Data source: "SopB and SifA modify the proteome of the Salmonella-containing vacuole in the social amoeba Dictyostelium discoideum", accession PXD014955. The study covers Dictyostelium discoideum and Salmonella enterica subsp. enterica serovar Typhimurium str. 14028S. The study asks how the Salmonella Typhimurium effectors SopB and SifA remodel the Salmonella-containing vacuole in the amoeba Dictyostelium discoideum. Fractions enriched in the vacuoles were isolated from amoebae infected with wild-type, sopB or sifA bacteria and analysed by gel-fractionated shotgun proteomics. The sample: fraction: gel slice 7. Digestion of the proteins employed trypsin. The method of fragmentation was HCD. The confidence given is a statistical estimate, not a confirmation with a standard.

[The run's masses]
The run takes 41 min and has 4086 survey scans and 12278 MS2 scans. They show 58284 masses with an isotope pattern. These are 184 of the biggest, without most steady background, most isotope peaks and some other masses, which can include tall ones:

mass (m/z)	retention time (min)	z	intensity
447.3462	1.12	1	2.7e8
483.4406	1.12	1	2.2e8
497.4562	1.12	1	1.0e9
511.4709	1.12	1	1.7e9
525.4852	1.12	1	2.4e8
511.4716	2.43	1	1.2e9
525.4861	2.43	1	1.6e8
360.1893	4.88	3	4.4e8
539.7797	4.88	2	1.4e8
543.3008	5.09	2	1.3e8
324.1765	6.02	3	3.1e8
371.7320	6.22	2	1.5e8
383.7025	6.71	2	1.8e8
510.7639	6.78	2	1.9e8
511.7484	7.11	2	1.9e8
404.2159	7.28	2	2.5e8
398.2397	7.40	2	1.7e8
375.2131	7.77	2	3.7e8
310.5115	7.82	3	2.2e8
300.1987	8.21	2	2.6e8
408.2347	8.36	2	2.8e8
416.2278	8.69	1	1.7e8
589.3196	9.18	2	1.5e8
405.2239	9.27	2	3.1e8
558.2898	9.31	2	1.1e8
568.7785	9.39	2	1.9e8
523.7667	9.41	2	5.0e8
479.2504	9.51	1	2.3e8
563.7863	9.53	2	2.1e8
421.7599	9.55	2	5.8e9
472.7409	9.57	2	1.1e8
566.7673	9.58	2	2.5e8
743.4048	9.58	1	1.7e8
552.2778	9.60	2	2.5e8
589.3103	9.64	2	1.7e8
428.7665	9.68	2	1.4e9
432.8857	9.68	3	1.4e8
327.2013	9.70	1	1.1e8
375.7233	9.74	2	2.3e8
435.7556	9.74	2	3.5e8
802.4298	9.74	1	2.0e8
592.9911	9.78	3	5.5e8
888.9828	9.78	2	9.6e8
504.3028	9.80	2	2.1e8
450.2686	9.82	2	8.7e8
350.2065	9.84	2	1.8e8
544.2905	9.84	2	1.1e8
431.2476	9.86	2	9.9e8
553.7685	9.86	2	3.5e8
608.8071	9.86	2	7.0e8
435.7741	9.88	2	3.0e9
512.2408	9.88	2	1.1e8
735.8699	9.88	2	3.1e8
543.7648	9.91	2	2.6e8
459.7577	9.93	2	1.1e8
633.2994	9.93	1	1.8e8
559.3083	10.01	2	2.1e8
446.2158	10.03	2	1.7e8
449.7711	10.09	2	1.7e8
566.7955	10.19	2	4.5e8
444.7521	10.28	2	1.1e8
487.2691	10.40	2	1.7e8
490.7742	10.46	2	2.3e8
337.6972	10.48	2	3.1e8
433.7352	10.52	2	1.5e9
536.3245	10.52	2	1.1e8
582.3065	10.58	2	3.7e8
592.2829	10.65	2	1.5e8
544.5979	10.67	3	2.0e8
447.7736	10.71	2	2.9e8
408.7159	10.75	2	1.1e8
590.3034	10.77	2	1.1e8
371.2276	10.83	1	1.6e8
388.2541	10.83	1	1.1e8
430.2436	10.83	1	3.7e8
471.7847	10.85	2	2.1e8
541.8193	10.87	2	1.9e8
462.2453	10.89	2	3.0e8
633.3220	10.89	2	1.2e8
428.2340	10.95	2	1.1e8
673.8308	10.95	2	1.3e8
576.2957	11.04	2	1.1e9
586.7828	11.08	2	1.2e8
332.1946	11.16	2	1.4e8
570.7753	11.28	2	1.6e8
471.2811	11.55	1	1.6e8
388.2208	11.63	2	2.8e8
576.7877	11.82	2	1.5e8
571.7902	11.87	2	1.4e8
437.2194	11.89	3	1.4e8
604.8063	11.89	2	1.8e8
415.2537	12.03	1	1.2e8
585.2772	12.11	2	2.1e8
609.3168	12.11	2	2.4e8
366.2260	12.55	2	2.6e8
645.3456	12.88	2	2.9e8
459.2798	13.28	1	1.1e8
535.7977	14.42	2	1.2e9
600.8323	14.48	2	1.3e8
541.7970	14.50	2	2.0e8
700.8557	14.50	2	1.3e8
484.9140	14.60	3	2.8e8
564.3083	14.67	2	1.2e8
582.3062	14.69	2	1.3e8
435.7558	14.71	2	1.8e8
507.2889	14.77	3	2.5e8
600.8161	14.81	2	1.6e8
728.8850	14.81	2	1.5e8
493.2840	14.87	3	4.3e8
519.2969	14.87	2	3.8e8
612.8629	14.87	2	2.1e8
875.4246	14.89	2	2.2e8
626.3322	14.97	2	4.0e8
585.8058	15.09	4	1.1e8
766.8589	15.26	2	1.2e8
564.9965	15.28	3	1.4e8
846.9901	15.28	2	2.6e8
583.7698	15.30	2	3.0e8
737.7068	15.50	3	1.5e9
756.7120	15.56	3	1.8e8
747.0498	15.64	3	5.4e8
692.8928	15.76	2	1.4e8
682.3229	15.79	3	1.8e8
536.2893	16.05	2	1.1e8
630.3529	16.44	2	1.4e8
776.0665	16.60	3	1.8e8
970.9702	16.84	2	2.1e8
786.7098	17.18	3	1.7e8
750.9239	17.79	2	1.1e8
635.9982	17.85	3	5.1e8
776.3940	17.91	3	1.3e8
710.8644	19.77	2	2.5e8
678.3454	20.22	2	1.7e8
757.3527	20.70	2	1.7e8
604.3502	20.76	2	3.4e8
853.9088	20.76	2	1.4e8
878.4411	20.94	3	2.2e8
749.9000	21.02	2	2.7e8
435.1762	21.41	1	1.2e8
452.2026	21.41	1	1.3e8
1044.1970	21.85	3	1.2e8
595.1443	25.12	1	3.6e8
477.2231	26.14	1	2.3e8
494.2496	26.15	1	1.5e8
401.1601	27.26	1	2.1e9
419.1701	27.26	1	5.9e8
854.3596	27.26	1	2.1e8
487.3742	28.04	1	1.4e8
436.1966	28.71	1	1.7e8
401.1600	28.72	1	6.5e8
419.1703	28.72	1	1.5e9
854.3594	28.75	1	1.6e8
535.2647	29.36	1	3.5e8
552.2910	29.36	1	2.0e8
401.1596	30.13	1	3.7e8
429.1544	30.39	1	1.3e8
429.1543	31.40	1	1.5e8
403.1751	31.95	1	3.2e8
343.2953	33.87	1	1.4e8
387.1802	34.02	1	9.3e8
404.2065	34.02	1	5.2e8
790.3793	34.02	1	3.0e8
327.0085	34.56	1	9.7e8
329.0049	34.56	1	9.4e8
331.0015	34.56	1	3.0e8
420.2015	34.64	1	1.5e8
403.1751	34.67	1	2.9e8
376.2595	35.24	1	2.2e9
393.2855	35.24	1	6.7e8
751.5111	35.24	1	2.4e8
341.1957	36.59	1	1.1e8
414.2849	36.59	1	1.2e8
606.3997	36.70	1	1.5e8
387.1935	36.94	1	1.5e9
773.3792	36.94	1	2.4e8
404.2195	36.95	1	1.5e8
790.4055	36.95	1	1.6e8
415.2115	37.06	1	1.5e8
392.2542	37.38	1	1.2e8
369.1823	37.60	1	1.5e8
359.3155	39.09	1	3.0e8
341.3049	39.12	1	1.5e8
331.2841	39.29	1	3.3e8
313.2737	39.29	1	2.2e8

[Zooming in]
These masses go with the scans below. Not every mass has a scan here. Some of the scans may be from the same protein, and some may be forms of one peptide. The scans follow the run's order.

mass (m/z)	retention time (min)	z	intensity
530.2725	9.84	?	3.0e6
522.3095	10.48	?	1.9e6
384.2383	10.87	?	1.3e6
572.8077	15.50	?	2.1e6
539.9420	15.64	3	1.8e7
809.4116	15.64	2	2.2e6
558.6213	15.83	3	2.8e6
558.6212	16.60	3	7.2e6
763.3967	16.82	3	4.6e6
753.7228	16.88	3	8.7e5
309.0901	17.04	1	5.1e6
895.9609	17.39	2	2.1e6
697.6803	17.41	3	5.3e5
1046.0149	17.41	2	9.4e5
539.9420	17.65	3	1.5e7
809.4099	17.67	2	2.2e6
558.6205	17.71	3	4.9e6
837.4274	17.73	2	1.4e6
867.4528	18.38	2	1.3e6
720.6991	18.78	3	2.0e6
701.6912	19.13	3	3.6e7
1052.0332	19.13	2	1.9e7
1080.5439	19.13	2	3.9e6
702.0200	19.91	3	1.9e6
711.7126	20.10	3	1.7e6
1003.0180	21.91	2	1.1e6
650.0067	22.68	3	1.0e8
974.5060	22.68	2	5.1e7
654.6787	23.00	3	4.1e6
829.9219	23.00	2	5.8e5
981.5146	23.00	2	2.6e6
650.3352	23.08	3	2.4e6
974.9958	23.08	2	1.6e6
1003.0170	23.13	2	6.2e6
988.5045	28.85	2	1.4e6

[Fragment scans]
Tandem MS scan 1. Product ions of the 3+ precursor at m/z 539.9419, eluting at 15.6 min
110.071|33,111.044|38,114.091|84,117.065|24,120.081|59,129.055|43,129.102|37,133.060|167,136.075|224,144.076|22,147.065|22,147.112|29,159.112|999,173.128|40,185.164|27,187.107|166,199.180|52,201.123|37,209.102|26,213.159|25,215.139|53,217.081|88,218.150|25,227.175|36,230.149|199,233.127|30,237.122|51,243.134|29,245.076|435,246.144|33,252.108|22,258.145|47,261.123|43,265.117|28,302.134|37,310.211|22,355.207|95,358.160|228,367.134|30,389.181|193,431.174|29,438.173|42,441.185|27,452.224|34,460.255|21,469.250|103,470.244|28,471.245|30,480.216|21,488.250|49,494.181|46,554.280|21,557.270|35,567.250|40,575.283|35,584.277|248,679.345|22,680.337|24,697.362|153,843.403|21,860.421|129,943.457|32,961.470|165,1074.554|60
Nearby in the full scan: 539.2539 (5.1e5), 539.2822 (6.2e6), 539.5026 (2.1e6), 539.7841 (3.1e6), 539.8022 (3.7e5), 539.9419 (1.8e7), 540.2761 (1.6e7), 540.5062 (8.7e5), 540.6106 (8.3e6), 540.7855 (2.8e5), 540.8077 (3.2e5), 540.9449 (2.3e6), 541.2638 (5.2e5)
Interpreted peaks:
mz,ion
110.071,immonium H
129.102,y1-H2O
136.075,immonium Y
147.112,y1
159.112,a2
187.107,b2
199.180,internal LL-CO
201.123,y2-NH3
209.102,internal HA
215.139,internal LT
217.081,internal DE-CO
218.150,y2
227.175,internal LL
237.122,internal TY-CO
243.134,internal EL
245.076,internal DE
252.108,internal NH
265.117,internal TY
302.134,b3
355.207,y3
358.160,internal DEL
367.134,internal N[Deamidated]NH
431.174,b4
438.173,internal N[Deamidated]NHA
452.224,y4-NH3
469.250,y4
471.245,internal DELL
480.216,internal IN[Deamidated]NH
567.250,y5-NH3
584.277,y5
680.337,y6-NH3
697.362,y6
843.403,y7-NH3
860.421,y7
943.457,y8-H2O
961.470,y8
1074.554,y9
Peptide: SVDELLTYIN[Deamidated]NHAK (confidence 0.90); else SVDELLTYINN[Deamidated]HAK (confidence 0.10)
The fragments leave the site open.

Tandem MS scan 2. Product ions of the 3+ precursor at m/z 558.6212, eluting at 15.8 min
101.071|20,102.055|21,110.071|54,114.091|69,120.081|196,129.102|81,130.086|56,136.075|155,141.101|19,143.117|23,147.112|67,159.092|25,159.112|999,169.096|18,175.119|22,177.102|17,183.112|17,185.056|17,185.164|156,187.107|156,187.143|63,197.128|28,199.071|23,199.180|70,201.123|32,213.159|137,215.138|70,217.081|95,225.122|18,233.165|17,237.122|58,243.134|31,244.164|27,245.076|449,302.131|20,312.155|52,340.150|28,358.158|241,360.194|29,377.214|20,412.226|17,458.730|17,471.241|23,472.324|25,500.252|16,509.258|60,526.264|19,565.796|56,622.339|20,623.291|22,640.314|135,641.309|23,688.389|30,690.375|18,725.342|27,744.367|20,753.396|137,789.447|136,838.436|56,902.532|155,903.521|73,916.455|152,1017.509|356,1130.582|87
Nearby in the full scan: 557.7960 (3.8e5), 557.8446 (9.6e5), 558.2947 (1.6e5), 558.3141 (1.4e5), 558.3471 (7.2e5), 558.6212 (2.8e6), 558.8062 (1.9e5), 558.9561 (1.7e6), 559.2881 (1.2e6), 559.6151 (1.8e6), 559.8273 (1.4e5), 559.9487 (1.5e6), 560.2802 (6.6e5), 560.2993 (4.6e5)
Relative to scan 1, the neutral mass is about 56.04 Da heavier. The peaks in common include that scan's b2, b3 and y1. Shifted by that mass: scan 1's y5 to 640.314, y6 to 753.396, y7 to 916.455, y8 to 1017.509, y9 to 1130.582.
Interpreted peaks:
mz,ion
102.055,immonium E
110.071,immonium H
129.102,y1-H2O
130.086,y1-NH3
136.075,immonium Y
147.112,y1
159.112,a2
169.096,b2-H2O
187.107,b2
187.143,internal LT-CO
197.128,internal LT-H2O
201.123,y2-NH3
215.138,internal LT
217.081,internal DE-CO
225.122,internal EL-H2O
243.134,internal EL
245.076,internal DE
302.131,b3
340.150,internal DEL-H2O
358.158,internal DEL
412.226,y3
458.730,y7(2+)
471.241,internal DELL
500.252,y8-H2O(2+)
509.258,y8(2+)
526.264,y4
565.796,y9(2+)
622.339,y10(2+)
623.291,y5-NH3
640.314,y5
744.367,y12(2+)
753.396,y6
916.455,y7
1017.509,y8
1130.582,y9
Peptide: SVDELLTYINNH[Carbamidomethyl]AK (confidence 0.75)

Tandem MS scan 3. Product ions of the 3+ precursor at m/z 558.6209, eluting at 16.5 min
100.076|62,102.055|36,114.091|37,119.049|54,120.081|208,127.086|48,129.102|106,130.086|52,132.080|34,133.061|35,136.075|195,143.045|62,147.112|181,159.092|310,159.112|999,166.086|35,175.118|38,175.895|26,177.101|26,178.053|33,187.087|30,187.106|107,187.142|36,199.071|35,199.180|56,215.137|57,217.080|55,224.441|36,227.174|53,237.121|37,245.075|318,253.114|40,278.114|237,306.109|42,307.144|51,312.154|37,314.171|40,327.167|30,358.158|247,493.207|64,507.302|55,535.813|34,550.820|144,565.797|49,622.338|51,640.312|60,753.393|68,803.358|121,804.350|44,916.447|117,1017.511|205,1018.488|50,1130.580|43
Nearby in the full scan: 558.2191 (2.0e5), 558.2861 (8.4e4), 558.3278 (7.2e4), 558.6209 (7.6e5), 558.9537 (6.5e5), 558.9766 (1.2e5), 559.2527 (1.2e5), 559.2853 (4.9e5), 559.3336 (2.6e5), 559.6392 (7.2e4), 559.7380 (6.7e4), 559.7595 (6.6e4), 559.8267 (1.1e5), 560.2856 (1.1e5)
Against scan 1, the neutral mass is about 56.04 Da heavier. The peaks in common include scan 1's b2 and y1. Shifted by that mass: scan 1's y5 to 640.312, y6 to 753.393, y7 to 916.447, y8 to 1017.511, y9 to 1130.580.
Interpreted peaks:
mz,ion
102.055,immonium E
129.102,y1-H2O
130.086,y1-NH3
136.075,immonium Y
147.112,y1
159.112,a2
187.106,b2
187.142,internal LT-CO
199.180,internal LL-CO
215.137,internal LT
217.080,internal DE-CO
227.174,internal LL
245.075,internal DE
358.158,internal DEL
565.797,y9(2+)
622.338,y10(2+)
640.312,y5
753.393,y6
916.447,y7
1017.511,y8
1130.580,y9
Peptide: SVDELLTYINNH[Carbamidomethyl]AK (confidence 0.70)

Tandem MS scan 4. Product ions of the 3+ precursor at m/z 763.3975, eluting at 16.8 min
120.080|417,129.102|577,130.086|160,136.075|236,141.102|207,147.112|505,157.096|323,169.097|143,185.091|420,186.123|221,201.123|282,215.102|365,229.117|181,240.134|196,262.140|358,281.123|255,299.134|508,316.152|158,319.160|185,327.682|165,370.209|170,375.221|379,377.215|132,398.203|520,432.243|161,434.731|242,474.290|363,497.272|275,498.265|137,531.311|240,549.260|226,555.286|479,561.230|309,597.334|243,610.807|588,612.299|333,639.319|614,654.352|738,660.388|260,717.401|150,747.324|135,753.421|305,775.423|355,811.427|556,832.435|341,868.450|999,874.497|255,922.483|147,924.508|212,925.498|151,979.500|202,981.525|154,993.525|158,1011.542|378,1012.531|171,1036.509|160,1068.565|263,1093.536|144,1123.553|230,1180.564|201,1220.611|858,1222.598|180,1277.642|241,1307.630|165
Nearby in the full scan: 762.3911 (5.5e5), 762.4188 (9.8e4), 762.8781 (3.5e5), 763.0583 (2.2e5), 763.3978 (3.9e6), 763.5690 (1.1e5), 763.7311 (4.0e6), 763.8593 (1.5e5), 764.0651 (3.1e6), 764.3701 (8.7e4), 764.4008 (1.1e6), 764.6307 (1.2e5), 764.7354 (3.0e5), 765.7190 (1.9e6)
Interpreted peaks: no assignments
Peptide: none found

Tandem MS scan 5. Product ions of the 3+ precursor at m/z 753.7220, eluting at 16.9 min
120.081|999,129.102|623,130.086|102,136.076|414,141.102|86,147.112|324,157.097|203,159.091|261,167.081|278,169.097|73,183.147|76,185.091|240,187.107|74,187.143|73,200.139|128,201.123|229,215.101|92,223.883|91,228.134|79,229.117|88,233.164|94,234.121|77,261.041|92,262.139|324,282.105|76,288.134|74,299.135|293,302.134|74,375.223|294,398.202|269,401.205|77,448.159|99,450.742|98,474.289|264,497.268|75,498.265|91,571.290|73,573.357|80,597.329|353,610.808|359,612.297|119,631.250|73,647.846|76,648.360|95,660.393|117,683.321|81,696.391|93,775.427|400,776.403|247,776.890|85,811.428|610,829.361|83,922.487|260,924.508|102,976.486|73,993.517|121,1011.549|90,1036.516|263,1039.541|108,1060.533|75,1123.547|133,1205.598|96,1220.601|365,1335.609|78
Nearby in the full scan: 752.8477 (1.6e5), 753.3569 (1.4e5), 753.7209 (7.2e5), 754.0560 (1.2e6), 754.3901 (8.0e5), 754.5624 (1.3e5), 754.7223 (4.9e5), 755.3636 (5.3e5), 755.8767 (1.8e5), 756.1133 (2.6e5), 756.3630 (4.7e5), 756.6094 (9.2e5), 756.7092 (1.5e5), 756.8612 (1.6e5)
Interpreted peaks: no assignments
Peptide: none found

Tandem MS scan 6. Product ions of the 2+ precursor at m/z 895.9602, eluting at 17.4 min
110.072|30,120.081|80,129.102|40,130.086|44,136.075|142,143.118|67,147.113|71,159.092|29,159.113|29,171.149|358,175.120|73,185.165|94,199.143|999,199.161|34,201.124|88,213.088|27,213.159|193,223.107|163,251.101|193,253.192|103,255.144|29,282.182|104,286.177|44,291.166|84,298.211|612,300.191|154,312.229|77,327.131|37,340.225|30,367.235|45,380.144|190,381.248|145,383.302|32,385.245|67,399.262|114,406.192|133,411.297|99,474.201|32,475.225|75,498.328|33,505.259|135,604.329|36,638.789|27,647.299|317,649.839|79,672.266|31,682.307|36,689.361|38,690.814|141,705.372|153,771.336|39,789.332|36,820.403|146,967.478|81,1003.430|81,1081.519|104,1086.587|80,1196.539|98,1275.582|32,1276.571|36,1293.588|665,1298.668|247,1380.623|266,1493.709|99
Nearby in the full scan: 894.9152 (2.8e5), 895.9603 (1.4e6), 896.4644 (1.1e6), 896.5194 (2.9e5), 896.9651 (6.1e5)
Interpreted peaks:
mz,ion
120.081,immonium F
129.102,y1-H2O
130.086,y1-NH3
147.113,y1
171.149,a2
185.165,internal VL-CO
199.143,b2
201.124,internal LS
213.088,internal PD
213.159,internal VL
282.182,internal VLS-H2O
291.166,y3
298.211,b3
300.191,internal VLS
312.229,internal VVL
327.131,internal PDN
383.302,a4
399.262,internal VVLS
406.192,y4
411.297,b4
498.328,b5
505.259,y5
604.329,y6
638.789,y12-NH3(2+)
647.299,y12(2+)
682.307,y13-NH3(2+)
690.814,y13(2+)
705.372,y7
820.403,y8
967.478,y9
1081.519,y10
1196.539,y11
1275.582,y12-H2O
1276.571,y12-NH3
1293.588,y12
1380.623,y13
1493.709,y14
Peptide: VVVLSPDNFDTVVDGSK (confidence 0.99)

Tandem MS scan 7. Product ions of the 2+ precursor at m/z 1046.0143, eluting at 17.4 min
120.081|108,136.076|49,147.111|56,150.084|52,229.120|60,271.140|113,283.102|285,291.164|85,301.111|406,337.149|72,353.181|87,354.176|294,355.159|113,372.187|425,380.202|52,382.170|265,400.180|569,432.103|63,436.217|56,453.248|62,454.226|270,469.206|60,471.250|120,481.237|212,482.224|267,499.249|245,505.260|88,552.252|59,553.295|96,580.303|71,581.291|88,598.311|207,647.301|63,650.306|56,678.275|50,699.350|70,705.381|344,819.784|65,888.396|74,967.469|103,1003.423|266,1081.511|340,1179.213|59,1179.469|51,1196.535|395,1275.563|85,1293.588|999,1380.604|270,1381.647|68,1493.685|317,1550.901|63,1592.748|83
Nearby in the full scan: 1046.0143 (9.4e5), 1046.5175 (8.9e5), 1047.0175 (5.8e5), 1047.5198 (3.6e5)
Compared with scan 6, this peptide measures about 300.11 Da heavier. The two peak together, so the shorter may have broken off the longer in the ion source. The peaks in common include that scan's y7, y9, y10, y11, y12, y12(2+), y13 and y14. Shifted by that mass: that scan's b2 to 499.249 (b5 here), b3 to 598.311 (b6 here).
Interpreted peaks:
mz,ion
120.081,immonium F
147.111,y1
271.140,internal GNV
283.102,b3-H2O
291.164,y3
301.111,b3
372.187,a4
382.170,b4-H2O
400.180,b4
471.250,a5
481.237,b5-H2O
482.224,b5-NH3
499.249,b5
505.260,y5
580.303,b6-H2O
581.291,b6-NH3
598.311,b6
647.301,y12(2+)
705.381,y7
967.469,y9
1081.511,y10
1196.535,y11
1275.563,y12-H2O
1293.588,y12
1380.604,y13
1493.685,y14
1592.748,y15
Peptide: EGNVVVLSPDNFDTVVDGSK (confidence 0.99)

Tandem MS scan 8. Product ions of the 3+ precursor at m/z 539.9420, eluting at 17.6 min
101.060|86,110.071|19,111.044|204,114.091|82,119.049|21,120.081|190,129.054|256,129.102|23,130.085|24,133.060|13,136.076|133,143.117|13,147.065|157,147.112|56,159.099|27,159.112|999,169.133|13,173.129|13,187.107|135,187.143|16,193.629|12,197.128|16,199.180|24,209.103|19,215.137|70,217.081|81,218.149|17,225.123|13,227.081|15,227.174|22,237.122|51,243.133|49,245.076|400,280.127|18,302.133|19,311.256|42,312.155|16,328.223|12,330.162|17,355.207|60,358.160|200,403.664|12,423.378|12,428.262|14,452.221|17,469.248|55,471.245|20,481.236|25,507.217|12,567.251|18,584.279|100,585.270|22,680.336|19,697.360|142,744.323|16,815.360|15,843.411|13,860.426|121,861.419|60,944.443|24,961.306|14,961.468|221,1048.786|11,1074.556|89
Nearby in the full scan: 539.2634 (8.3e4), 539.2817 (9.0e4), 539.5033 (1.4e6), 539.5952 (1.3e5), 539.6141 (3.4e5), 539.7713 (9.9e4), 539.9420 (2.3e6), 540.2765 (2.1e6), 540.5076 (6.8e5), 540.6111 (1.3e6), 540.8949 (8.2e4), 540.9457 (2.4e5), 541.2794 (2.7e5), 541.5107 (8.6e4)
The same precursor as scan 1, but 2 min later. The peaks in common include that scan's y2, y3, y4, y5, y6, y7, y8 and y9.
Interpreted peaks:
mz,ion
110.071,immonium H
129.102,y1-H2O
130.085,y1-NH3
136.076,immonium Y
147.112,y1
159.112,a2
187.107,b2
187.143,internal LT-CO
197.128,internal LT-H2O
199.180,internal LL-CO
209.103,internal HA
215.137,internal LT
217.081,internal DE-CO
218.149,y2
225.123,internal EL-H2O
227.174,internal LL
243.133,internal EL
245.076,internal DE
302.133,b3
328.223,internal LLT
355.207,y3
358.160,internal DEL
452.221,y4-NH3
469.248,y4
471.245,internal DELL
481.236,y8(2+)
567.251,y5-NH3
584.279,y5
680.336,y6-NH3
697.360,y6
860.426,y7
944.443,y8-NH3
961.468,y8
1074.556,y9
Peptide: SVDELLTYIN[Deamidated]NHAK (confidence 0.95)

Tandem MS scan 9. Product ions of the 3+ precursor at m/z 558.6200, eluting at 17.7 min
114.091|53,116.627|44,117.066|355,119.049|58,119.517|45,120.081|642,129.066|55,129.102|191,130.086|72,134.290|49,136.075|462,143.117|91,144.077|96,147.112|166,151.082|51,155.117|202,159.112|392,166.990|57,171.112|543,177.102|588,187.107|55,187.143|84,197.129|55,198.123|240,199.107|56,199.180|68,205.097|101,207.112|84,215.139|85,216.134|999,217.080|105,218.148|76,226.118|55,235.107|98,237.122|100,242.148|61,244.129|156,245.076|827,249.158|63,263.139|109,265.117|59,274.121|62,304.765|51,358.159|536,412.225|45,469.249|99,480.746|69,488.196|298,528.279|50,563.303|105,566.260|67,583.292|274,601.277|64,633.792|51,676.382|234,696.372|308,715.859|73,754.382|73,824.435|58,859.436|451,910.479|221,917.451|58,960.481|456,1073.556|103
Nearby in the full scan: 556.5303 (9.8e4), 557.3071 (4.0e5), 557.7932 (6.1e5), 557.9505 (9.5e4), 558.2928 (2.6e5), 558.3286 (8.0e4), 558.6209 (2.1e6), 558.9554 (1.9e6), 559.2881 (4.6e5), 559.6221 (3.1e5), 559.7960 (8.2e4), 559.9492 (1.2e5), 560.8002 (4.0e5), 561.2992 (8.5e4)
Relative to scan 8, the neutral mass is about 56.03 Da heavier. Recurring here: that scan's y1, y2 and y4.
Interpreted peaks:
mz,ion
117.066,a1
129.102,y1-H2O
130.086,y1-NH3
136.075,immonium Y
147.112,y1
187.143,internal LT-CO
197.129,internal LT-H2O
215.139,internal LT
216.134,a2
217.080,internal DE-CO
218.148,y2
226.118,b2-H2O
237.122,internal TY-CO
244.129,b2
245.076,internal DE
265.117,internal TY
358.159,internal DEL
469.249,y4
480.746,y8(2+)
488.196,b4
528.279,y9-H2O(2+)
566.260,y5-NH3
583.292,y5
601.277,b5
696.372,y6
715.859,y12(2+)
859.436,y7
960.481,y8
1073.556,y9
Peptide: [Carbamidomethyl]-SVDELLTYINNHAK (confidence 0.65)

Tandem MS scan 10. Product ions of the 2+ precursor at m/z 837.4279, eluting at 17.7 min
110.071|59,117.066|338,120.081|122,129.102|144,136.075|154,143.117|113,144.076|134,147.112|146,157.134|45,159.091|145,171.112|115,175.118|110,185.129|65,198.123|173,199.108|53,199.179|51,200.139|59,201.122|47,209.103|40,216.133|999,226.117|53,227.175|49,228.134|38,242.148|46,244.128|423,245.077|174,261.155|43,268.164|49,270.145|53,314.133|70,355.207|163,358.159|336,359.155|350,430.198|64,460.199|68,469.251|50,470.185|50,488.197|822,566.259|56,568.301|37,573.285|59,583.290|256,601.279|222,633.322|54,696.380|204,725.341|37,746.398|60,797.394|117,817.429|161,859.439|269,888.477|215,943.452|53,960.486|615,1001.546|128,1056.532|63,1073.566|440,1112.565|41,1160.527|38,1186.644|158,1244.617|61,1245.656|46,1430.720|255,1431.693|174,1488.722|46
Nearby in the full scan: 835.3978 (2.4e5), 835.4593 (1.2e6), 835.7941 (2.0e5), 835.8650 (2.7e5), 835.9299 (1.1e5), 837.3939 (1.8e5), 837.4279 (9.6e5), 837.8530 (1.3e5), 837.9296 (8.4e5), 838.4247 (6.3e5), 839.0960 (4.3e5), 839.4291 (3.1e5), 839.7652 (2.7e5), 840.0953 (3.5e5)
Relative to scan 8, this peptide measures about 56.04 Da heavier. Shared peaks include that scan's y1, y3 and y4.
Interpreted peaks:
mz,ion
110.071,immonium H
117.066,a1
129.102,y1-H2O
136.075,immonium Y
147.112,y1
199.179,internal LL-CO
200.139,y2-H2O
201.122,y2-NH3
209.103,internal HA
216.133,a2
226.117,b2-H2O
227.175,internal LL
228.134,internal IN
244.128,b2
245.077,internal DE
355.207,y3
358.159,internal DEL
359.155,b3
460.199,a4
469.251,y4
470.185,b4-H2O
488.197,b4
573.285,a5
583.290,y5
601.279,b5
696.380,y6
797.394,b7-H2O
859.439,y7
943.452,y8-NH3
960.486,y8
1073.566,y9
1186.644,y10
1430.720,y12
Peptide: [Carbamidomethyl]-SVDELLTYINNHAK (confidence 0.70)

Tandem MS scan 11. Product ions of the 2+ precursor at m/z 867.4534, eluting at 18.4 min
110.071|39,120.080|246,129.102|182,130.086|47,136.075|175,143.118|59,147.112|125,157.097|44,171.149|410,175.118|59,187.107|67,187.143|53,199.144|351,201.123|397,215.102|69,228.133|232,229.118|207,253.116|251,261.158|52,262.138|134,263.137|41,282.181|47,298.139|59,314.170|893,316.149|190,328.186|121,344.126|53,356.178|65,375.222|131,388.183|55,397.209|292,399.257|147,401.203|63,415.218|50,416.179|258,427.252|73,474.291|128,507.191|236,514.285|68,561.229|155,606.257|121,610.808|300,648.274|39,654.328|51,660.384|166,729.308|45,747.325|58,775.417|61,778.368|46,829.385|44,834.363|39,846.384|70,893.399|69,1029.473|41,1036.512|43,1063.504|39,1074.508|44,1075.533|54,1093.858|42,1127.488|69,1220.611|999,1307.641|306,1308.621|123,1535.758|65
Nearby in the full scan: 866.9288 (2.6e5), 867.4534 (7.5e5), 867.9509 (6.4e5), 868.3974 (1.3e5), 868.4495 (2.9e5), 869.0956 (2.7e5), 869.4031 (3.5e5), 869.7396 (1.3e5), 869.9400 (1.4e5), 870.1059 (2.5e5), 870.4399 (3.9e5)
Interpreted peaks:
mz,ion
120.080,immonium F
129.102,y1-H2O
130.086,y1-NH3
147.112,y1
171.149,a2
187.107,internal SV
199.144,b2
201.123,internal LS
215.102,internal VD
229.118,internal DL
262.138,y2
298.139,internal DLS-H2O
314.170,b3
316.149,internal DLS
328.186,internal VDL
375.222,y3
399.257,a4
401.203,internal DSVV
415.218,internal VDLS
427.252,b4
474.291,y4
514.285,b5
561.229,internal PSNFD
610.808,y11(2+)
654.328,y12(2+)
660.384,y6
775.417,y7
1074.508,b10
1220.611,y11
1307.641,y12
1535.758,y14
Peptide: VVDLSPSNFDSVVLDK (confidence 0.99)

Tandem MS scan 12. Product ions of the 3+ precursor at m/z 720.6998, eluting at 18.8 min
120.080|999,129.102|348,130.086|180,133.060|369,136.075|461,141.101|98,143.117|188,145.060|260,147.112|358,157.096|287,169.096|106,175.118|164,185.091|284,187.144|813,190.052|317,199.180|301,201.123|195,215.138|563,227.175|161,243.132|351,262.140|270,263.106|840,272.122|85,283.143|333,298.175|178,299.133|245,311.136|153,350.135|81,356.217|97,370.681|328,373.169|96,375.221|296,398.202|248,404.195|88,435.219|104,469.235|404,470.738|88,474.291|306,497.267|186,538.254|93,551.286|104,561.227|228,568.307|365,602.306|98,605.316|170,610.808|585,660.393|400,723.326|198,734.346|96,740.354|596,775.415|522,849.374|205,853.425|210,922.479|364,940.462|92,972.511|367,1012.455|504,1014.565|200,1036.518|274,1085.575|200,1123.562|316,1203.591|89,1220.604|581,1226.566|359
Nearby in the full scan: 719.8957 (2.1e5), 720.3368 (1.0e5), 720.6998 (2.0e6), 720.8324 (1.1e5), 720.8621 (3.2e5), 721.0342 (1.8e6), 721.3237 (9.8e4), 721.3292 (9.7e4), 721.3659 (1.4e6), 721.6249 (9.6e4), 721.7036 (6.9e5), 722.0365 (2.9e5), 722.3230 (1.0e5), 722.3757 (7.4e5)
Compared with scan 11, the neutral mass is about 426.19 Da heavier. The peaks in common include scan 11's y1, y2, y3, y4, y6, y7, y11 and y11(2+). Moved by the same mass: scan 11's b3 to 740.354 (b7 here), b4 to 853.425 (b8 here), b5 to 940.462 (b9 here).
Interpreted peaks:
mz,ion
120.080,immonium F
129.102,y1-H2O
130.086,y1-NH3
141.101,a2
147.112,y1
157.096,internal PS-CO
169.096,b2
185.091,internal PS
201.123,internal LS
262.140,y2
272.122,internal VD[Carbamidomethyl]
298.175,internal LSP
299.133,internal PSN
350.135,internal FDS
373.169,internal D[Carbamidomethyl]LS
375.221,y3
398.202,internal PSNV
469.235,b5
474.291,y4
497.267,internal PSNVV
551.286,b6-NH3
561.227,internal PSNFD
568.307,b6
602.306,y11-NH3(2+)
610.808,y11(2+)
660.393,y6
723.326,b7-NH3
740.354,b7
775.415,y7
853.425,b8
922.479,y8
940.462,b9
1036.518,y9
1123.562,y10
1203.591,y11-NH3
1220.604,y11
Peptide: APSNVVD[Carbamidomethyl]LSPSNFDSVVLDK (confidence 0.90)

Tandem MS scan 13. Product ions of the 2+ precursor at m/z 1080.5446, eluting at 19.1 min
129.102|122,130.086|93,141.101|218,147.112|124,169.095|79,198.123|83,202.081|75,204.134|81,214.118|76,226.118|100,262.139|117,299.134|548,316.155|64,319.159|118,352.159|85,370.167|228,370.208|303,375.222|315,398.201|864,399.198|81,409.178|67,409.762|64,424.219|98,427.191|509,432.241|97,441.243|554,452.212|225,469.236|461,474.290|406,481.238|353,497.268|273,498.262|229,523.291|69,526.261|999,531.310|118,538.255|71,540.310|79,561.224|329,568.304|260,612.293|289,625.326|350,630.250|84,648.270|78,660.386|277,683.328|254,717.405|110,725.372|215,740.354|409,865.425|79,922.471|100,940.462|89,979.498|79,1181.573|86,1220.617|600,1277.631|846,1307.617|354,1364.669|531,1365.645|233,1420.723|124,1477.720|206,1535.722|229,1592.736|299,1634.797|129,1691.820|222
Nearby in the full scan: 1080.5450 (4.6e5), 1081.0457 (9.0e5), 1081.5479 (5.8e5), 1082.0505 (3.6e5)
Interpreted peaks:
mz,ion
129.102,y1-H2O
130.086,y1-NH3
141.101,a2
147.112,y1
169.095,b2
262.139,y2
299.134,internal PSN
352.159,b4-H2O
370.167,b4
375.222,y3
398.201,internal PSNV
441.243,a5
452.212,b5-NH3
469.236,b5
474.290,y4
497.268,internal PSNVV
540.310,a6
568.304,b6
612.293,internal PSNVVD
660.386,y6
683.328,b7
865.425,b9-H2O
979.498,y8
1181.573,b12
1277.631,y11
1364.669,y12
1477.720,y13
1691.820,y15
Peptide: APSNVVDLSPSNFD[Carbamidomethyl]SVVLDK (confidence 0.40); else [Carbamidomethyl]-APSNVVDLSPSNFDSVVLDK (confidence 0.15); else APSNVVD[Carbamidomethyl]LSPSNFDSVVLDK (confidence 0.15)
The fragments leave the site open.

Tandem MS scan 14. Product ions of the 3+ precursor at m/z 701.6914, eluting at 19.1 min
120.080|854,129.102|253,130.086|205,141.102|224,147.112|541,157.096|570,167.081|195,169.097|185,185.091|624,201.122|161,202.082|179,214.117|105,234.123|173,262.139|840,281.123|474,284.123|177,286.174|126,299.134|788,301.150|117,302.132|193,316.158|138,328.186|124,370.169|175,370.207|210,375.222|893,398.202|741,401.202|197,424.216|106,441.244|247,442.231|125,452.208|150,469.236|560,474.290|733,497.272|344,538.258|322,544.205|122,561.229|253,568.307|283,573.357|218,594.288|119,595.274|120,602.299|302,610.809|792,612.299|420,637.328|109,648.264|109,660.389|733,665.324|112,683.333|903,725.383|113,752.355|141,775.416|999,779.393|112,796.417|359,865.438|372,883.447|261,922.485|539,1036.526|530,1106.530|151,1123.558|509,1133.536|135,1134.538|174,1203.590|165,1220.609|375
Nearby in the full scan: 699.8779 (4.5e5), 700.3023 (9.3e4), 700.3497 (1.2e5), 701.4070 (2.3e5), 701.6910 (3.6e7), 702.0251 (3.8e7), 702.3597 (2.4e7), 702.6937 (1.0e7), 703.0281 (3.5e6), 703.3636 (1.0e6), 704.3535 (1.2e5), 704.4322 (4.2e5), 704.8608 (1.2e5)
Against scan 12, the neutral mass is about 57.03 Da lighter. Shared peaks include that scan's y4, y6, y7, y8, y9, y10, y11 and y11(2+). Shifted by that mass: that scan's b7 to 683.333, b8 to 796.417, b9 to 883.447.
Interpreted peaks:
mz,ion
120.080,immonium F
129.102,y1-H2O
130.086,y1-NH3
141.102,a2
147.112,y1
157.096,internal PS-CO
167.081,internal PS-H2O
169.097,b2
185.091,internal PS
201.122,internal LS
202.082,internal SN
214.117,internal NV
262.139,y2
281.123,internal PSN-H2O
284.123,internal DSV-H2O
286.174,internal SVV
299.134,internal PSN
301.150,internal SNV
302.132,internal DSV
328.186,internal VDL
370.169,b4
375.222,y3
398.202,internal PSNV
401.202,internal DSVV
441.244,a5
452.208,b5-NH3
469.236,b5
474.290,y4
497.272,internal PSNVV
561.229,internal PSNFD
568.307,b6
573.357,y5
602.299,y11-NH3(2+)
610.809,y11(2+)
612.299,internal PSNVVD
648.264,internal PSNFDS
660.389,y6
665.324,b7-H2O
683.333,b7
775.416,y7
779.393,b8-NH3
796.417,b8
865.438,b9-H2O
883.447,b9
922.485,y8
1036.526,y9
1106.530,y10-NH3
1123.558,y10
1203.590,y11-NH3
1220.609,y11
Peptide: APSNVVDLSPSNFDSVVLDK (confidence 0.98)

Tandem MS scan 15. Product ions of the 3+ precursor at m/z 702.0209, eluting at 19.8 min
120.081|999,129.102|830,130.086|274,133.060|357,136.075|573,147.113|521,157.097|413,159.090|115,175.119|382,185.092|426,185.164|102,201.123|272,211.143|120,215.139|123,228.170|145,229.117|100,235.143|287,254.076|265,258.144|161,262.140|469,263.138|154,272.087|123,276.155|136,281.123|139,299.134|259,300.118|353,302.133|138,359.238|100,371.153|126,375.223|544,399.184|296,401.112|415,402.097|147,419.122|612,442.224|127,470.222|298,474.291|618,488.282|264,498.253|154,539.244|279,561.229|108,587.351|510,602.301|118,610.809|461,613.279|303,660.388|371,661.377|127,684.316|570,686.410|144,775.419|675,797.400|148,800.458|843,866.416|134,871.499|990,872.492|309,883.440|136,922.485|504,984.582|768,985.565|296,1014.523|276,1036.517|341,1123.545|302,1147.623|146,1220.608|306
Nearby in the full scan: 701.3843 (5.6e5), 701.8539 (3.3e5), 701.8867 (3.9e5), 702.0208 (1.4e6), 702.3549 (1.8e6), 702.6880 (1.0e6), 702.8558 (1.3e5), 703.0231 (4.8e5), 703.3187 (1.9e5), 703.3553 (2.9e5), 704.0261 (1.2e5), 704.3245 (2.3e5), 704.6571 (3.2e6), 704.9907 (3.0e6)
Compared with scan 14, the neutral mass is about 0.99 Da heavier. Shared peaks include scan 14's y4, y6, y7, y8, y9, y10, y11 and y11(2+). Moved by the same mass: that scan's b4 to 371.153, b5 to 470.222, b7 to 684.316, b8 to 797.400.
Interpreted peaks:
mz,ion
120.081,immonium F
129.102,y1-H2O
130.086,y1-NH3
147.113,y1
262.140,y2
281.123,internal PSN-H2O
299.134,internal PSN
300.118,internal PSN[Deamidated]
302.133,internal SN[Deamidated]V
371.153,b4
375.223,y3
399.184,internal PSN[Deamidated]V
470.222,b5
474.291,y4
498.253,internal PSN[Deamidated]VV
561.229,internal PSNFD
602.301,y11-NH3(2+)
610.809,y11(2+)
613.279,internal PSN[Deamidated]VVD
660.388,y6
684.316,b7
775.419,y7
797.400,b8
866.416,b9-H2O
922.485,y8
1036.517,y9
1123.545,y10
1220.608,y11
Peptide: APSN[Deamidated]VVDLSPSNFDSVVLDK (confidence 0.95)

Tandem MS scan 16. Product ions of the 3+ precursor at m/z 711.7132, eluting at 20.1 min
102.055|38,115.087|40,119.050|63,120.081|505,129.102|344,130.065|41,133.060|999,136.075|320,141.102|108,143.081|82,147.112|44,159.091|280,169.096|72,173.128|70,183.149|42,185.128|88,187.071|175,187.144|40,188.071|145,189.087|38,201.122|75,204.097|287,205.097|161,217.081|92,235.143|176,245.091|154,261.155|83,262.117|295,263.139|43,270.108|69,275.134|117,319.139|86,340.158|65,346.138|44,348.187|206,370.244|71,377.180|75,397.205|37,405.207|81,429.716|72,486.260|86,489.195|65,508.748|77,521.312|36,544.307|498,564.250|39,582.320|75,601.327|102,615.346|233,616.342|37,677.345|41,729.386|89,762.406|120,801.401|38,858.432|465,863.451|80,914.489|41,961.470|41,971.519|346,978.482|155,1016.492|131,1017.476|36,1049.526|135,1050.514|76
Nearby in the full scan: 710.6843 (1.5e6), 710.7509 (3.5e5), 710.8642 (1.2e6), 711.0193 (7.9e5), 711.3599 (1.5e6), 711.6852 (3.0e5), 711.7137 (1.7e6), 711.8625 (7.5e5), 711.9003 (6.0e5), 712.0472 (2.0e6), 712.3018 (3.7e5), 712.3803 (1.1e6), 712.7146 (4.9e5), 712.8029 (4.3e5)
Interpreted peaks:
mz,ion
102.055,immonium E
120.081,immonium F
129.102,y1-H2O
141.102,b2-H2O(2+)
147.112,y1
261.155,y2
348.187,y3
370.244,b3
397.205,internal LAPD
429.716,b7(2+)
486.260,b8(2+)
489.195,internal PDFE
544.307,y5
582.320,b5
615.346,y6
677.345,b12-H2O(2+)
729.386,b6
762.406,y7
858.432,b7
863.451,y8
961.470,y9-NH3
971.519,b8
978.482,y9
1049.526,y10
Peptide: [Carbamidomethyl]-KLAPDFEILADTFAPVSNK (confidence 0.50); else K[Carbamidomethyl]LAPDFEILADTFAPVSNK (confidence 0.10)
The fragments leave the site open.

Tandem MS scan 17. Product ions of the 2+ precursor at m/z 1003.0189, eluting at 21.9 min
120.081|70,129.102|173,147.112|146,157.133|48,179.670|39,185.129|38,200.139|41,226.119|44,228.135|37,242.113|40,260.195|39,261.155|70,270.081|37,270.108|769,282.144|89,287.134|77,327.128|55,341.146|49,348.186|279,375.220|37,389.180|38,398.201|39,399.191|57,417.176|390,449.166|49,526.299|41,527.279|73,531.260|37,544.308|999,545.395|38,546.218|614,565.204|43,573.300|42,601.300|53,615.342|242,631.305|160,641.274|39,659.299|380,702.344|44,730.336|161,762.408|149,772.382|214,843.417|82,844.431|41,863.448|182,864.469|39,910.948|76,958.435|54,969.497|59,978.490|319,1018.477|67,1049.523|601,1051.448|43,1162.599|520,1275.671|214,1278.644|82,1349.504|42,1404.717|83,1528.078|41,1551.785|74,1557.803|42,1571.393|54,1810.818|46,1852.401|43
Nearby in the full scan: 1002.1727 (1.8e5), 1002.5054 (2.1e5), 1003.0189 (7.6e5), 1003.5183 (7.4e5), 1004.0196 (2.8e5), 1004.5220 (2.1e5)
Interpreted peaks:
mz,ion
120.081,immonium F
129.102,y1-H2O
147.112,y1
157.133,a2
185.129,b2
242.113,internal PD[Carbamidomethyl]-CO
261.155,y2
270.108,internal PD[Carbamidomethyl]
341.146,internal APD[Carbamidomethyl]
348.186,y3
398.201,internal PVSN
417.176,internal PD[Carbamidomethyl]F
449.166,internal D[Carbamidomethyl]FE
526.299,y5-H2O
527.279,y5-NH3
544.308,y5
546.218,internal PD[Carbamidomethyl]FE
573.300,y11-NH3(2+)
601.300,b5
615.342,y6
659.299,internal PD[Carbamidomethyl]FEI
702.344,a6
730.336,b6
762.408,y7
772.382,internal PD[Carbamidomethyl]FEIL
843.417,b7
863.448,y8
910.948,y16(2+)
978.490,y9
1049.523,y10
1162.599,y11
1275.671,y12
1404.717,y13
1551.785,y14
Peptide: LAPD[Carbamidomethyl]FEILADTFAPVSNK (confidence 0.70)

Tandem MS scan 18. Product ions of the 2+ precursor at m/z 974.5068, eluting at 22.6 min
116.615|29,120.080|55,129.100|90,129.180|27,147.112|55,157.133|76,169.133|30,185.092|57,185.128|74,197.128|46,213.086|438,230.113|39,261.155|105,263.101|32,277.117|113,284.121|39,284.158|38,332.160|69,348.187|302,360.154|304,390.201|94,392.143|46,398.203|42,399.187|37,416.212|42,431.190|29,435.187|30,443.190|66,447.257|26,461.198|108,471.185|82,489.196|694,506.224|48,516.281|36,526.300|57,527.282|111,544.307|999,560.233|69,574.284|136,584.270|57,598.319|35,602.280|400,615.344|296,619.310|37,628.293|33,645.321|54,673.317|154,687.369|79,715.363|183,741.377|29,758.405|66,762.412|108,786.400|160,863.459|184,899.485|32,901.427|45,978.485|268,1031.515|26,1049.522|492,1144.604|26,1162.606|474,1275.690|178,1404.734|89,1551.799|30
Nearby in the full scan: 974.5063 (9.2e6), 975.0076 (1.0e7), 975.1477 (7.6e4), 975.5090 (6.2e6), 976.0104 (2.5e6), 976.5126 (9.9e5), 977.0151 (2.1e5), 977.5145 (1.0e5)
Interpreted peaks:
mz,ion
120.080,immonium F
129.100,y1-H2O
147.112,y1
157.133,a2
169.133,internal PV-CO
185.092,internal PD-CO
185.128,b2
197.128,internal PV
213.086,internal PD
261.155,y2
263.101,internal DF
277.117,internal FE
284.121,internal APD
284.158,internal PVS
348.187,y3
360.154,internal PDF
390.201,internal FEI
392.143,internal DFE
398.203,internal PVSN
431.190,internal APDF
435.187,internal ADTF
447.257,y4
489.196,internal PDFE
526.300,y5-H2O
527.282,y5-NH3
544.307,y5
598.319,y6-NH3
602.280,internal PDFEI
615.344,y6
645.321,a6
673.317,b6
715.363,internal PDFEIL
758.405,a7
762.412,y7
786.400,b7
863.459,y8
899.485,b8
978.485,y9
1031.515,y10-H2O
1049.522,y10
1144.604,y11-H2O
1162.606,y11
1275.690,y12
1404.734,y13
1551.799,y14
Peptide: LAPDFEILADTFAPVSNK (confidence 0.99)

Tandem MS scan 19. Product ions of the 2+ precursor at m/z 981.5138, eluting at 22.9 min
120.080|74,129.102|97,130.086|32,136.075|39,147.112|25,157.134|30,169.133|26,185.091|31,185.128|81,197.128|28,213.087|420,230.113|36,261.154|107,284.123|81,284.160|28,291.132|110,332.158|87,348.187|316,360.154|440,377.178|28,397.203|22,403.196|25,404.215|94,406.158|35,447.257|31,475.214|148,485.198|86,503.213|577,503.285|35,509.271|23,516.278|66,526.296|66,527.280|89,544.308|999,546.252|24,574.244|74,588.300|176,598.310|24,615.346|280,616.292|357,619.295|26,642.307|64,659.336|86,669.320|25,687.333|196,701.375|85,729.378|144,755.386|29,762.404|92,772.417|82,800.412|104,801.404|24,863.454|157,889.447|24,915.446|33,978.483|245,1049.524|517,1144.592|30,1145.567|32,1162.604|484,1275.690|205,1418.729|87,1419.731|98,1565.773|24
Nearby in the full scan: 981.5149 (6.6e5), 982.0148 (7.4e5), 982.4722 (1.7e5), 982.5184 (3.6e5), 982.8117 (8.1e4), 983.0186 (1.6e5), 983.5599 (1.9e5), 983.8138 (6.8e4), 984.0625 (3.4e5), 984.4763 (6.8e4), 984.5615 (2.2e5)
Compared with scan 18, the neutral mass is about 14.01 Da heavier. Recurring here: that scan's y5, y6, y7, y8, y9, y10, y11 and y12. Shifted by that mass: scan 18's b6 to 687.333, b7 to 800.412.
Interpreted peaks:
mz,ion
120.080,immonium F
129.102,y1-H2O
130.086,y1-NH3
147.112,y1
157.134,a2
169.133,internal PV-CO
185.091,internal PD-CO
185.128,b2
197.128,internal PV
213.087,internal PD
261.154,y2
284.123,internal APD
284.160,internal PVS
291.132,internal FE[Methyl]
348.187,y3
360.154,internal PDF
397.203,b4
404.215,internal FE[Methyl]I
406.158,internal DFE[Methyl]
447.257,y4
503.213,internal PDFE[Methyl]
526.296,y5-H2O
527.280,y5-NH3
544.308,y5
598.310,y6-NH3
615.346,y6
616.292,internal PDFE[Methyl]I
659.336,a6
669.320,b6-H2O
687.333,b6
701.375,y13-NH3(2+)
729.378,internal PDFE[Methyl]IL
762.404,y7
772.417,a7
800.412,b7
863.454,y8
889.447,y16(2+)
978.483,y9
1049.524,y10
1144.592,y11-H2O
1145.567,y11-NH3
1162.604,y11
1275.690,y12
1418.729,b13
1419.731,b13 iso1
Peptide: LAPDFE[Methyl]ILADTFAPVSNK (confidence 0.90)

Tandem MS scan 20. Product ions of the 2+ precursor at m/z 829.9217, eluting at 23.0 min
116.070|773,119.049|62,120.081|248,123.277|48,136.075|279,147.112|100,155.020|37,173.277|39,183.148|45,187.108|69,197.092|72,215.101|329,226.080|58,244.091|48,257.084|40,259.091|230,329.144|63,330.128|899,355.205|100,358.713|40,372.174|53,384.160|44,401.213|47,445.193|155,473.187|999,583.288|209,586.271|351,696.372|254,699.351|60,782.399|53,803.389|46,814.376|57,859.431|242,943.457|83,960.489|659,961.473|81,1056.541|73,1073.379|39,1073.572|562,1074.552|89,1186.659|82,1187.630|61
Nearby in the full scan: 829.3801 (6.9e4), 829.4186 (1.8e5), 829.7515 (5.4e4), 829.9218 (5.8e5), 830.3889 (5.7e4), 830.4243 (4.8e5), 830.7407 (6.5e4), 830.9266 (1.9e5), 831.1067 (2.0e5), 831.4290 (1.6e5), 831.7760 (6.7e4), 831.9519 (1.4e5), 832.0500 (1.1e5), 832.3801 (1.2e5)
Interpreted peaks:
mz,ion
136.075,immonium Y
147.112,y1
187.108,internal VD-CO
215.101,internal VD
355.205,y3
445.193,a4
473.187,b4
583.288,y5
586.271,b5
696.372,y6
699.351,b6
782.399,b7-H2O
859.431,y7
943.457,y8-NH3
960.489,y8
1056.541,y9-NH3
1073.572,y9
1186.659,y10
Peptide: [Acetyl]-SVDELLTYINNHAK (confidence 0.85)

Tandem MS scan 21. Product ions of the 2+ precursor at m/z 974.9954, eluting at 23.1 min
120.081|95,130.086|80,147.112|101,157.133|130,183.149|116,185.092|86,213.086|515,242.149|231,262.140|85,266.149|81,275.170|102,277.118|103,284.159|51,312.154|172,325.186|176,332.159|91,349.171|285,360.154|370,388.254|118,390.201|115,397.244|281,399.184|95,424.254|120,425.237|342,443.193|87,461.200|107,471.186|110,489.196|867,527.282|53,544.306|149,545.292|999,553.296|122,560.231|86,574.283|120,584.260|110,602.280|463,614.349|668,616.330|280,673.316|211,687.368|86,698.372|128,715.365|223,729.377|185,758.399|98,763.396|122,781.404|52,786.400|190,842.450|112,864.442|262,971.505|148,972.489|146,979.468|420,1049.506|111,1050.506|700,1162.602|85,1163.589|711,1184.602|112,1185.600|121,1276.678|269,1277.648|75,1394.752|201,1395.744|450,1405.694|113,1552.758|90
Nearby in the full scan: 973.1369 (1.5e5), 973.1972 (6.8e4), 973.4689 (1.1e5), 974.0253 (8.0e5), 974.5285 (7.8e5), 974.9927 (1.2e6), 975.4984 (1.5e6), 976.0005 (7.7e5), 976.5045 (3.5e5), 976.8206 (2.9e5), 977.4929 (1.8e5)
Against scan 18, the neutral mass is about 0.98 Da heavier. Recurring here: scan 18's b6, b7 and y1. Shifted by that mass: that scan's y2 to 262.140, y3 to 349.171, y5 to 545.292, y6 to 616.330, y7 to 763.396.
Interpreted peaks:
mz,ion
120.081,immonium F
130.086,y1-NH3
147.112,y1
157.133,a2
262.140,y2
266.149,internal PVS-H2O
284.159,internal PVS
349.171,y3
360.154,internal PDF
390.201,internal FEI
399.184,internal PVSN[Deamidated]
489.196,internal PDFE
527.282,y5-H2O
545.292,y5
602.280,internal PDFEI
616.330,y6
673.316,b6
715.365,internal PDFEIL
763.396,y7
786.400,b7
864.442,y8
979.468,y9
1050.506,y10
1163.589,y11
1276.678,y12
Peptide: LAPDFEILADTFAPVSN[Deamidated]K (confidence 0.99)

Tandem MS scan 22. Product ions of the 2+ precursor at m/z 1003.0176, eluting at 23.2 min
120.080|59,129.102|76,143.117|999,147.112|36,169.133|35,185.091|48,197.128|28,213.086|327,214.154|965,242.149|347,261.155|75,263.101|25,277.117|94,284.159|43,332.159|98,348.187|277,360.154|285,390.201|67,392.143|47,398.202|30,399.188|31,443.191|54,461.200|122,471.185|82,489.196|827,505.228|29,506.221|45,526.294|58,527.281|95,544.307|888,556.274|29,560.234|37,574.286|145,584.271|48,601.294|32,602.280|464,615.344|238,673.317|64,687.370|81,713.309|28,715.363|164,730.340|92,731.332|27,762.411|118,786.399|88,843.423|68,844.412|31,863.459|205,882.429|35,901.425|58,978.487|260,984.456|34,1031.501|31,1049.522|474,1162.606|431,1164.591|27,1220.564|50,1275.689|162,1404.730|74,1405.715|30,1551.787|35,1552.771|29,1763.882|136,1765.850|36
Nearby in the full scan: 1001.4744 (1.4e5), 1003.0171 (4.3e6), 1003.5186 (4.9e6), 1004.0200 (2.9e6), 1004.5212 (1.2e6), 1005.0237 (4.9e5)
Relative to scan 18, this peptide measures about 57.02 Da heavier. Recurring here: that scan's y7, y8, y9, y10, y11, y12, y13 and y14. Moved by the same mass: scan 18's b2 to 242.149, b6 to 730.340, b7 to 843.423.
Interpreted peaks:
mz,ion
120.080,immonium F
129.102,y1-H2O
143.117,a1
147.112,y1
169.133,internal PV-CO
185.091,internal PD-CO
197.128,internal PV
213.086,internal PD
214.154,a2
242.149,b2
261.155,y2
263.101,internal DF
277.117,internal FE
284.159,internal PVS
348.187,y3
360.154,internal PDF
390.201,internal FEI
392.143,internal DFE
398.202,internal PVSN
489.196,internal PDFE
505.228,internal DFEI
526.294,y5-H2O
527.281,y5-NH3
544.307,y5
601.294,b5
602.280,internal PDFEI
615.344,y6
715.363,internal PDFEIL
730.340,b6
762.411,y7
843.423,b7
863.459,y8
978.487,y9
1049.522,y10
1162.606,y11
1275.689,y12
1404.730,y13
1551.787,y14
1763.882,y16
Peptide: [Carbamidomethyl]-LAPDFEILADTFAPVSNK (confidence 0.55)

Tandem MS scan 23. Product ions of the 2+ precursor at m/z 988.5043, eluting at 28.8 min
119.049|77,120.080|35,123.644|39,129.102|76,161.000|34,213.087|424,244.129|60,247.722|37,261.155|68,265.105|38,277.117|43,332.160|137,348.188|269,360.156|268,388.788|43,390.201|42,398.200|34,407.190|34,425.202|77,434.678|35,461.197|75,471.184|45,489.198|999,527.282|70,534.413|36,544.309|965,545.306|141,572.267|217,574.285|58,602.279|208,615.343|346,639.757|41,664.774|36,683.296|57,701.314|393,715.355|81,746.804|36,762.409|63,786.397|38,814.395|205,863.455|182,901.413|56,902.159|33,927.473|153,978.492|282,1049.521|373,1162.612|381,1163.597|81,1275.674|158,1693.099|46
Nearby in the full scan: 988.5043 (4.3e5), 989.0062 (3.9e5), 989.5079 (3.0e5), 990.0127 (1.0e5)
Against scan 18, this peptide measures about 27.99 Da heavier. Shared peaks include that scan's y5, y6, y7, y8, y9, y10, y11 and y12. Shifted by that mass: that scan's b6 to 701.314, b7 to 814.395, b8 to 927.473.
Interpreted peaks:
mz,ion
120.080,immonium F
129.102,y1-H2O
213.087,internal PD
244.129,y2-NH3
261.155,y2
277.117,internal FE
348.188,y3
360.156,internal PDF
390.201,internal FEI
398.200,internal PVSN
407.190,b4-H2O
425.202,b4
489.198,internal PDFE
527.282,y5-NH3
544.309,y5
572.267,b5
602.279,internal PDFEI
615.343,y6
683.296,b6-H2O
701.314,b6
762.409,y7
786.397,a7
814.395,b7
863.455,y8
927.473,b8
978.492,y9
1049.521,y10
1162.612,y11
1275.674,y12
Peptide: [Formyl]-LAPDFEILADTFAPVSNK (confidence 0.85)

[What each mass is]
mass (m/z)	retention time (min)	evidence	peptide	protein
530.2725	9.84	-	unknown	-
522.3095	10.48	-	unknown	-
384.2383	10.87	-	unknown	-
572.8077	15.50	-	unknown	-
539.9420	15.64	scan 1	SVDELLTYIN[Deamidated]NHAK (site uncertain)	pdi1
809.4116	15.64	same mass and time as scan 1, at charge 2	SVDELLTYIN[Deamidated]NHAK (site uncertain)	pdi1
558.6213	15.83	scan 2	SVDELLTYINNH[Carbamidomethyl]AK (uncertain)	pdi1, if the peptide is right
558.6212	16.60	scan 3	SVDELLTYINNH[Carbamidomethyl]AK (uncertain)	pdi1, if the peptide is right
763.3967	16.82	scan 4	unknown	-
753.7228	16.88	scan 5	unknown	-
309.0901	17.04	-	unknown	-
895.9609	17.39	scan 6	VVVLSPDNFDTVVDGSK	pdi1
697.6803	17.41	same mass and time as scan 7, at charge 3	EGNVVVLSPDNFDTVVDGSK	pdi1
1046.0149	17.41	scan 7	EGNVVVLSPDNFDTVVDGSK	pdi1
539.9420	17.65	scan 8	SVDELLTYIN[Deamidated]NHAK	pdi1
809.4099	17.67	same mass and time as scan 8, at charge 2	SVDELLTYIN[Deamidated]NHAK	pdi1
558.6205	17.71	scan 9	[Carbamidomethyl]-SVDELLTYINNHAK (uncertain)	pdi1, if the peptide is right
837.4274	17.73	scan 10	[Carbamidomethyl]-SVDELLTYINNHAK (uncertain)	pdi1, if the peptide is right
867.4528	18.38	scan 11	VVDLSPSNFDSVVLDK	pdi1
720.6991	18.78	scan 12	APSNVVD[Carbamidomethyl]LSPSNFDSVVLDK	pdi1
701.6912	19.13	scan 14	APSNVVDLSPSNFDSVVLDK	pdi1
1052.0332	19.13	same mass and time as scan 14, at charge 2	APSNVVDLSPSNFDSVVLDK	pdi1
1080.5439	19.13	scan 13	APSNVVDLSPSNFD[Carbamidomethyl]SVVLDK (only a guess)	pdi1, if the peptide is right
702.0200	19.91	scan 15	APSN[Deamidated]VVDLSPSNFDSVVLDK	pdi1
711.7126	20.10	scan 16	[Carbamidomethyl]-KLAPDFEILADTFAPVSNK (only a guess)	pdi1, if the peptide is right
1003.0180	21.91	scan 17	LAPD[Carbamidomethyl]FEILADTFAPVSNK (uncertain)	pdi1, if the peptide is right
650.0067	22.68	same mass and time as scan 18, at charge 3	LAPDFEILADTFAPVSNK	pdi1
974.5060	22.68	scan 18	LAPDFEILADTFAPVSNK	pdi1
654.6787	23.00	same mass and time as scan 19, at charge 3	LAPDFE[Methyl]ILADTFAPVSNK	pdi1
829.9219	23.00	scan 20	[Acetyl]-SVDELLTYINNHAK	pdi1
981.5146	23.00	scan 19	LAPDFE[Methyl]ILADTFAPVSNK	pdi1
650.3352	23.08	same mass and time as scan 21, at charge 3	LAPDFEILADTFAPVSN[Deamidated]K	pdi1
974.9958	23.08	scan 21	LAPDFEILADTFAPVSN[Deamidated]K	pdi1
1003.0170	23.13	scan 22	[Carbamidomethyl]-LAPDFEILADTFAPVSNK (uncertain)	pdi1, if the peptide is right
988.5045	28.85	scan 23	[Formyl]-LAPDFEILADTFAPVSNK	pdi1

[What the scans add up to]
- Scans 1, 6, 7, 8, 11, 12, 14, 15, 18, 19, 20, 21 and 23: 6 peptides of Protein disulfide-isomerase 1 (pdi1, Q86IA3). These scans cover residues 21-40, 57-74, 119-132 and 140-159 of its 363 residues. Scans 2, 3, 9, 10, 13, 16, 17 and 22 may belong here too.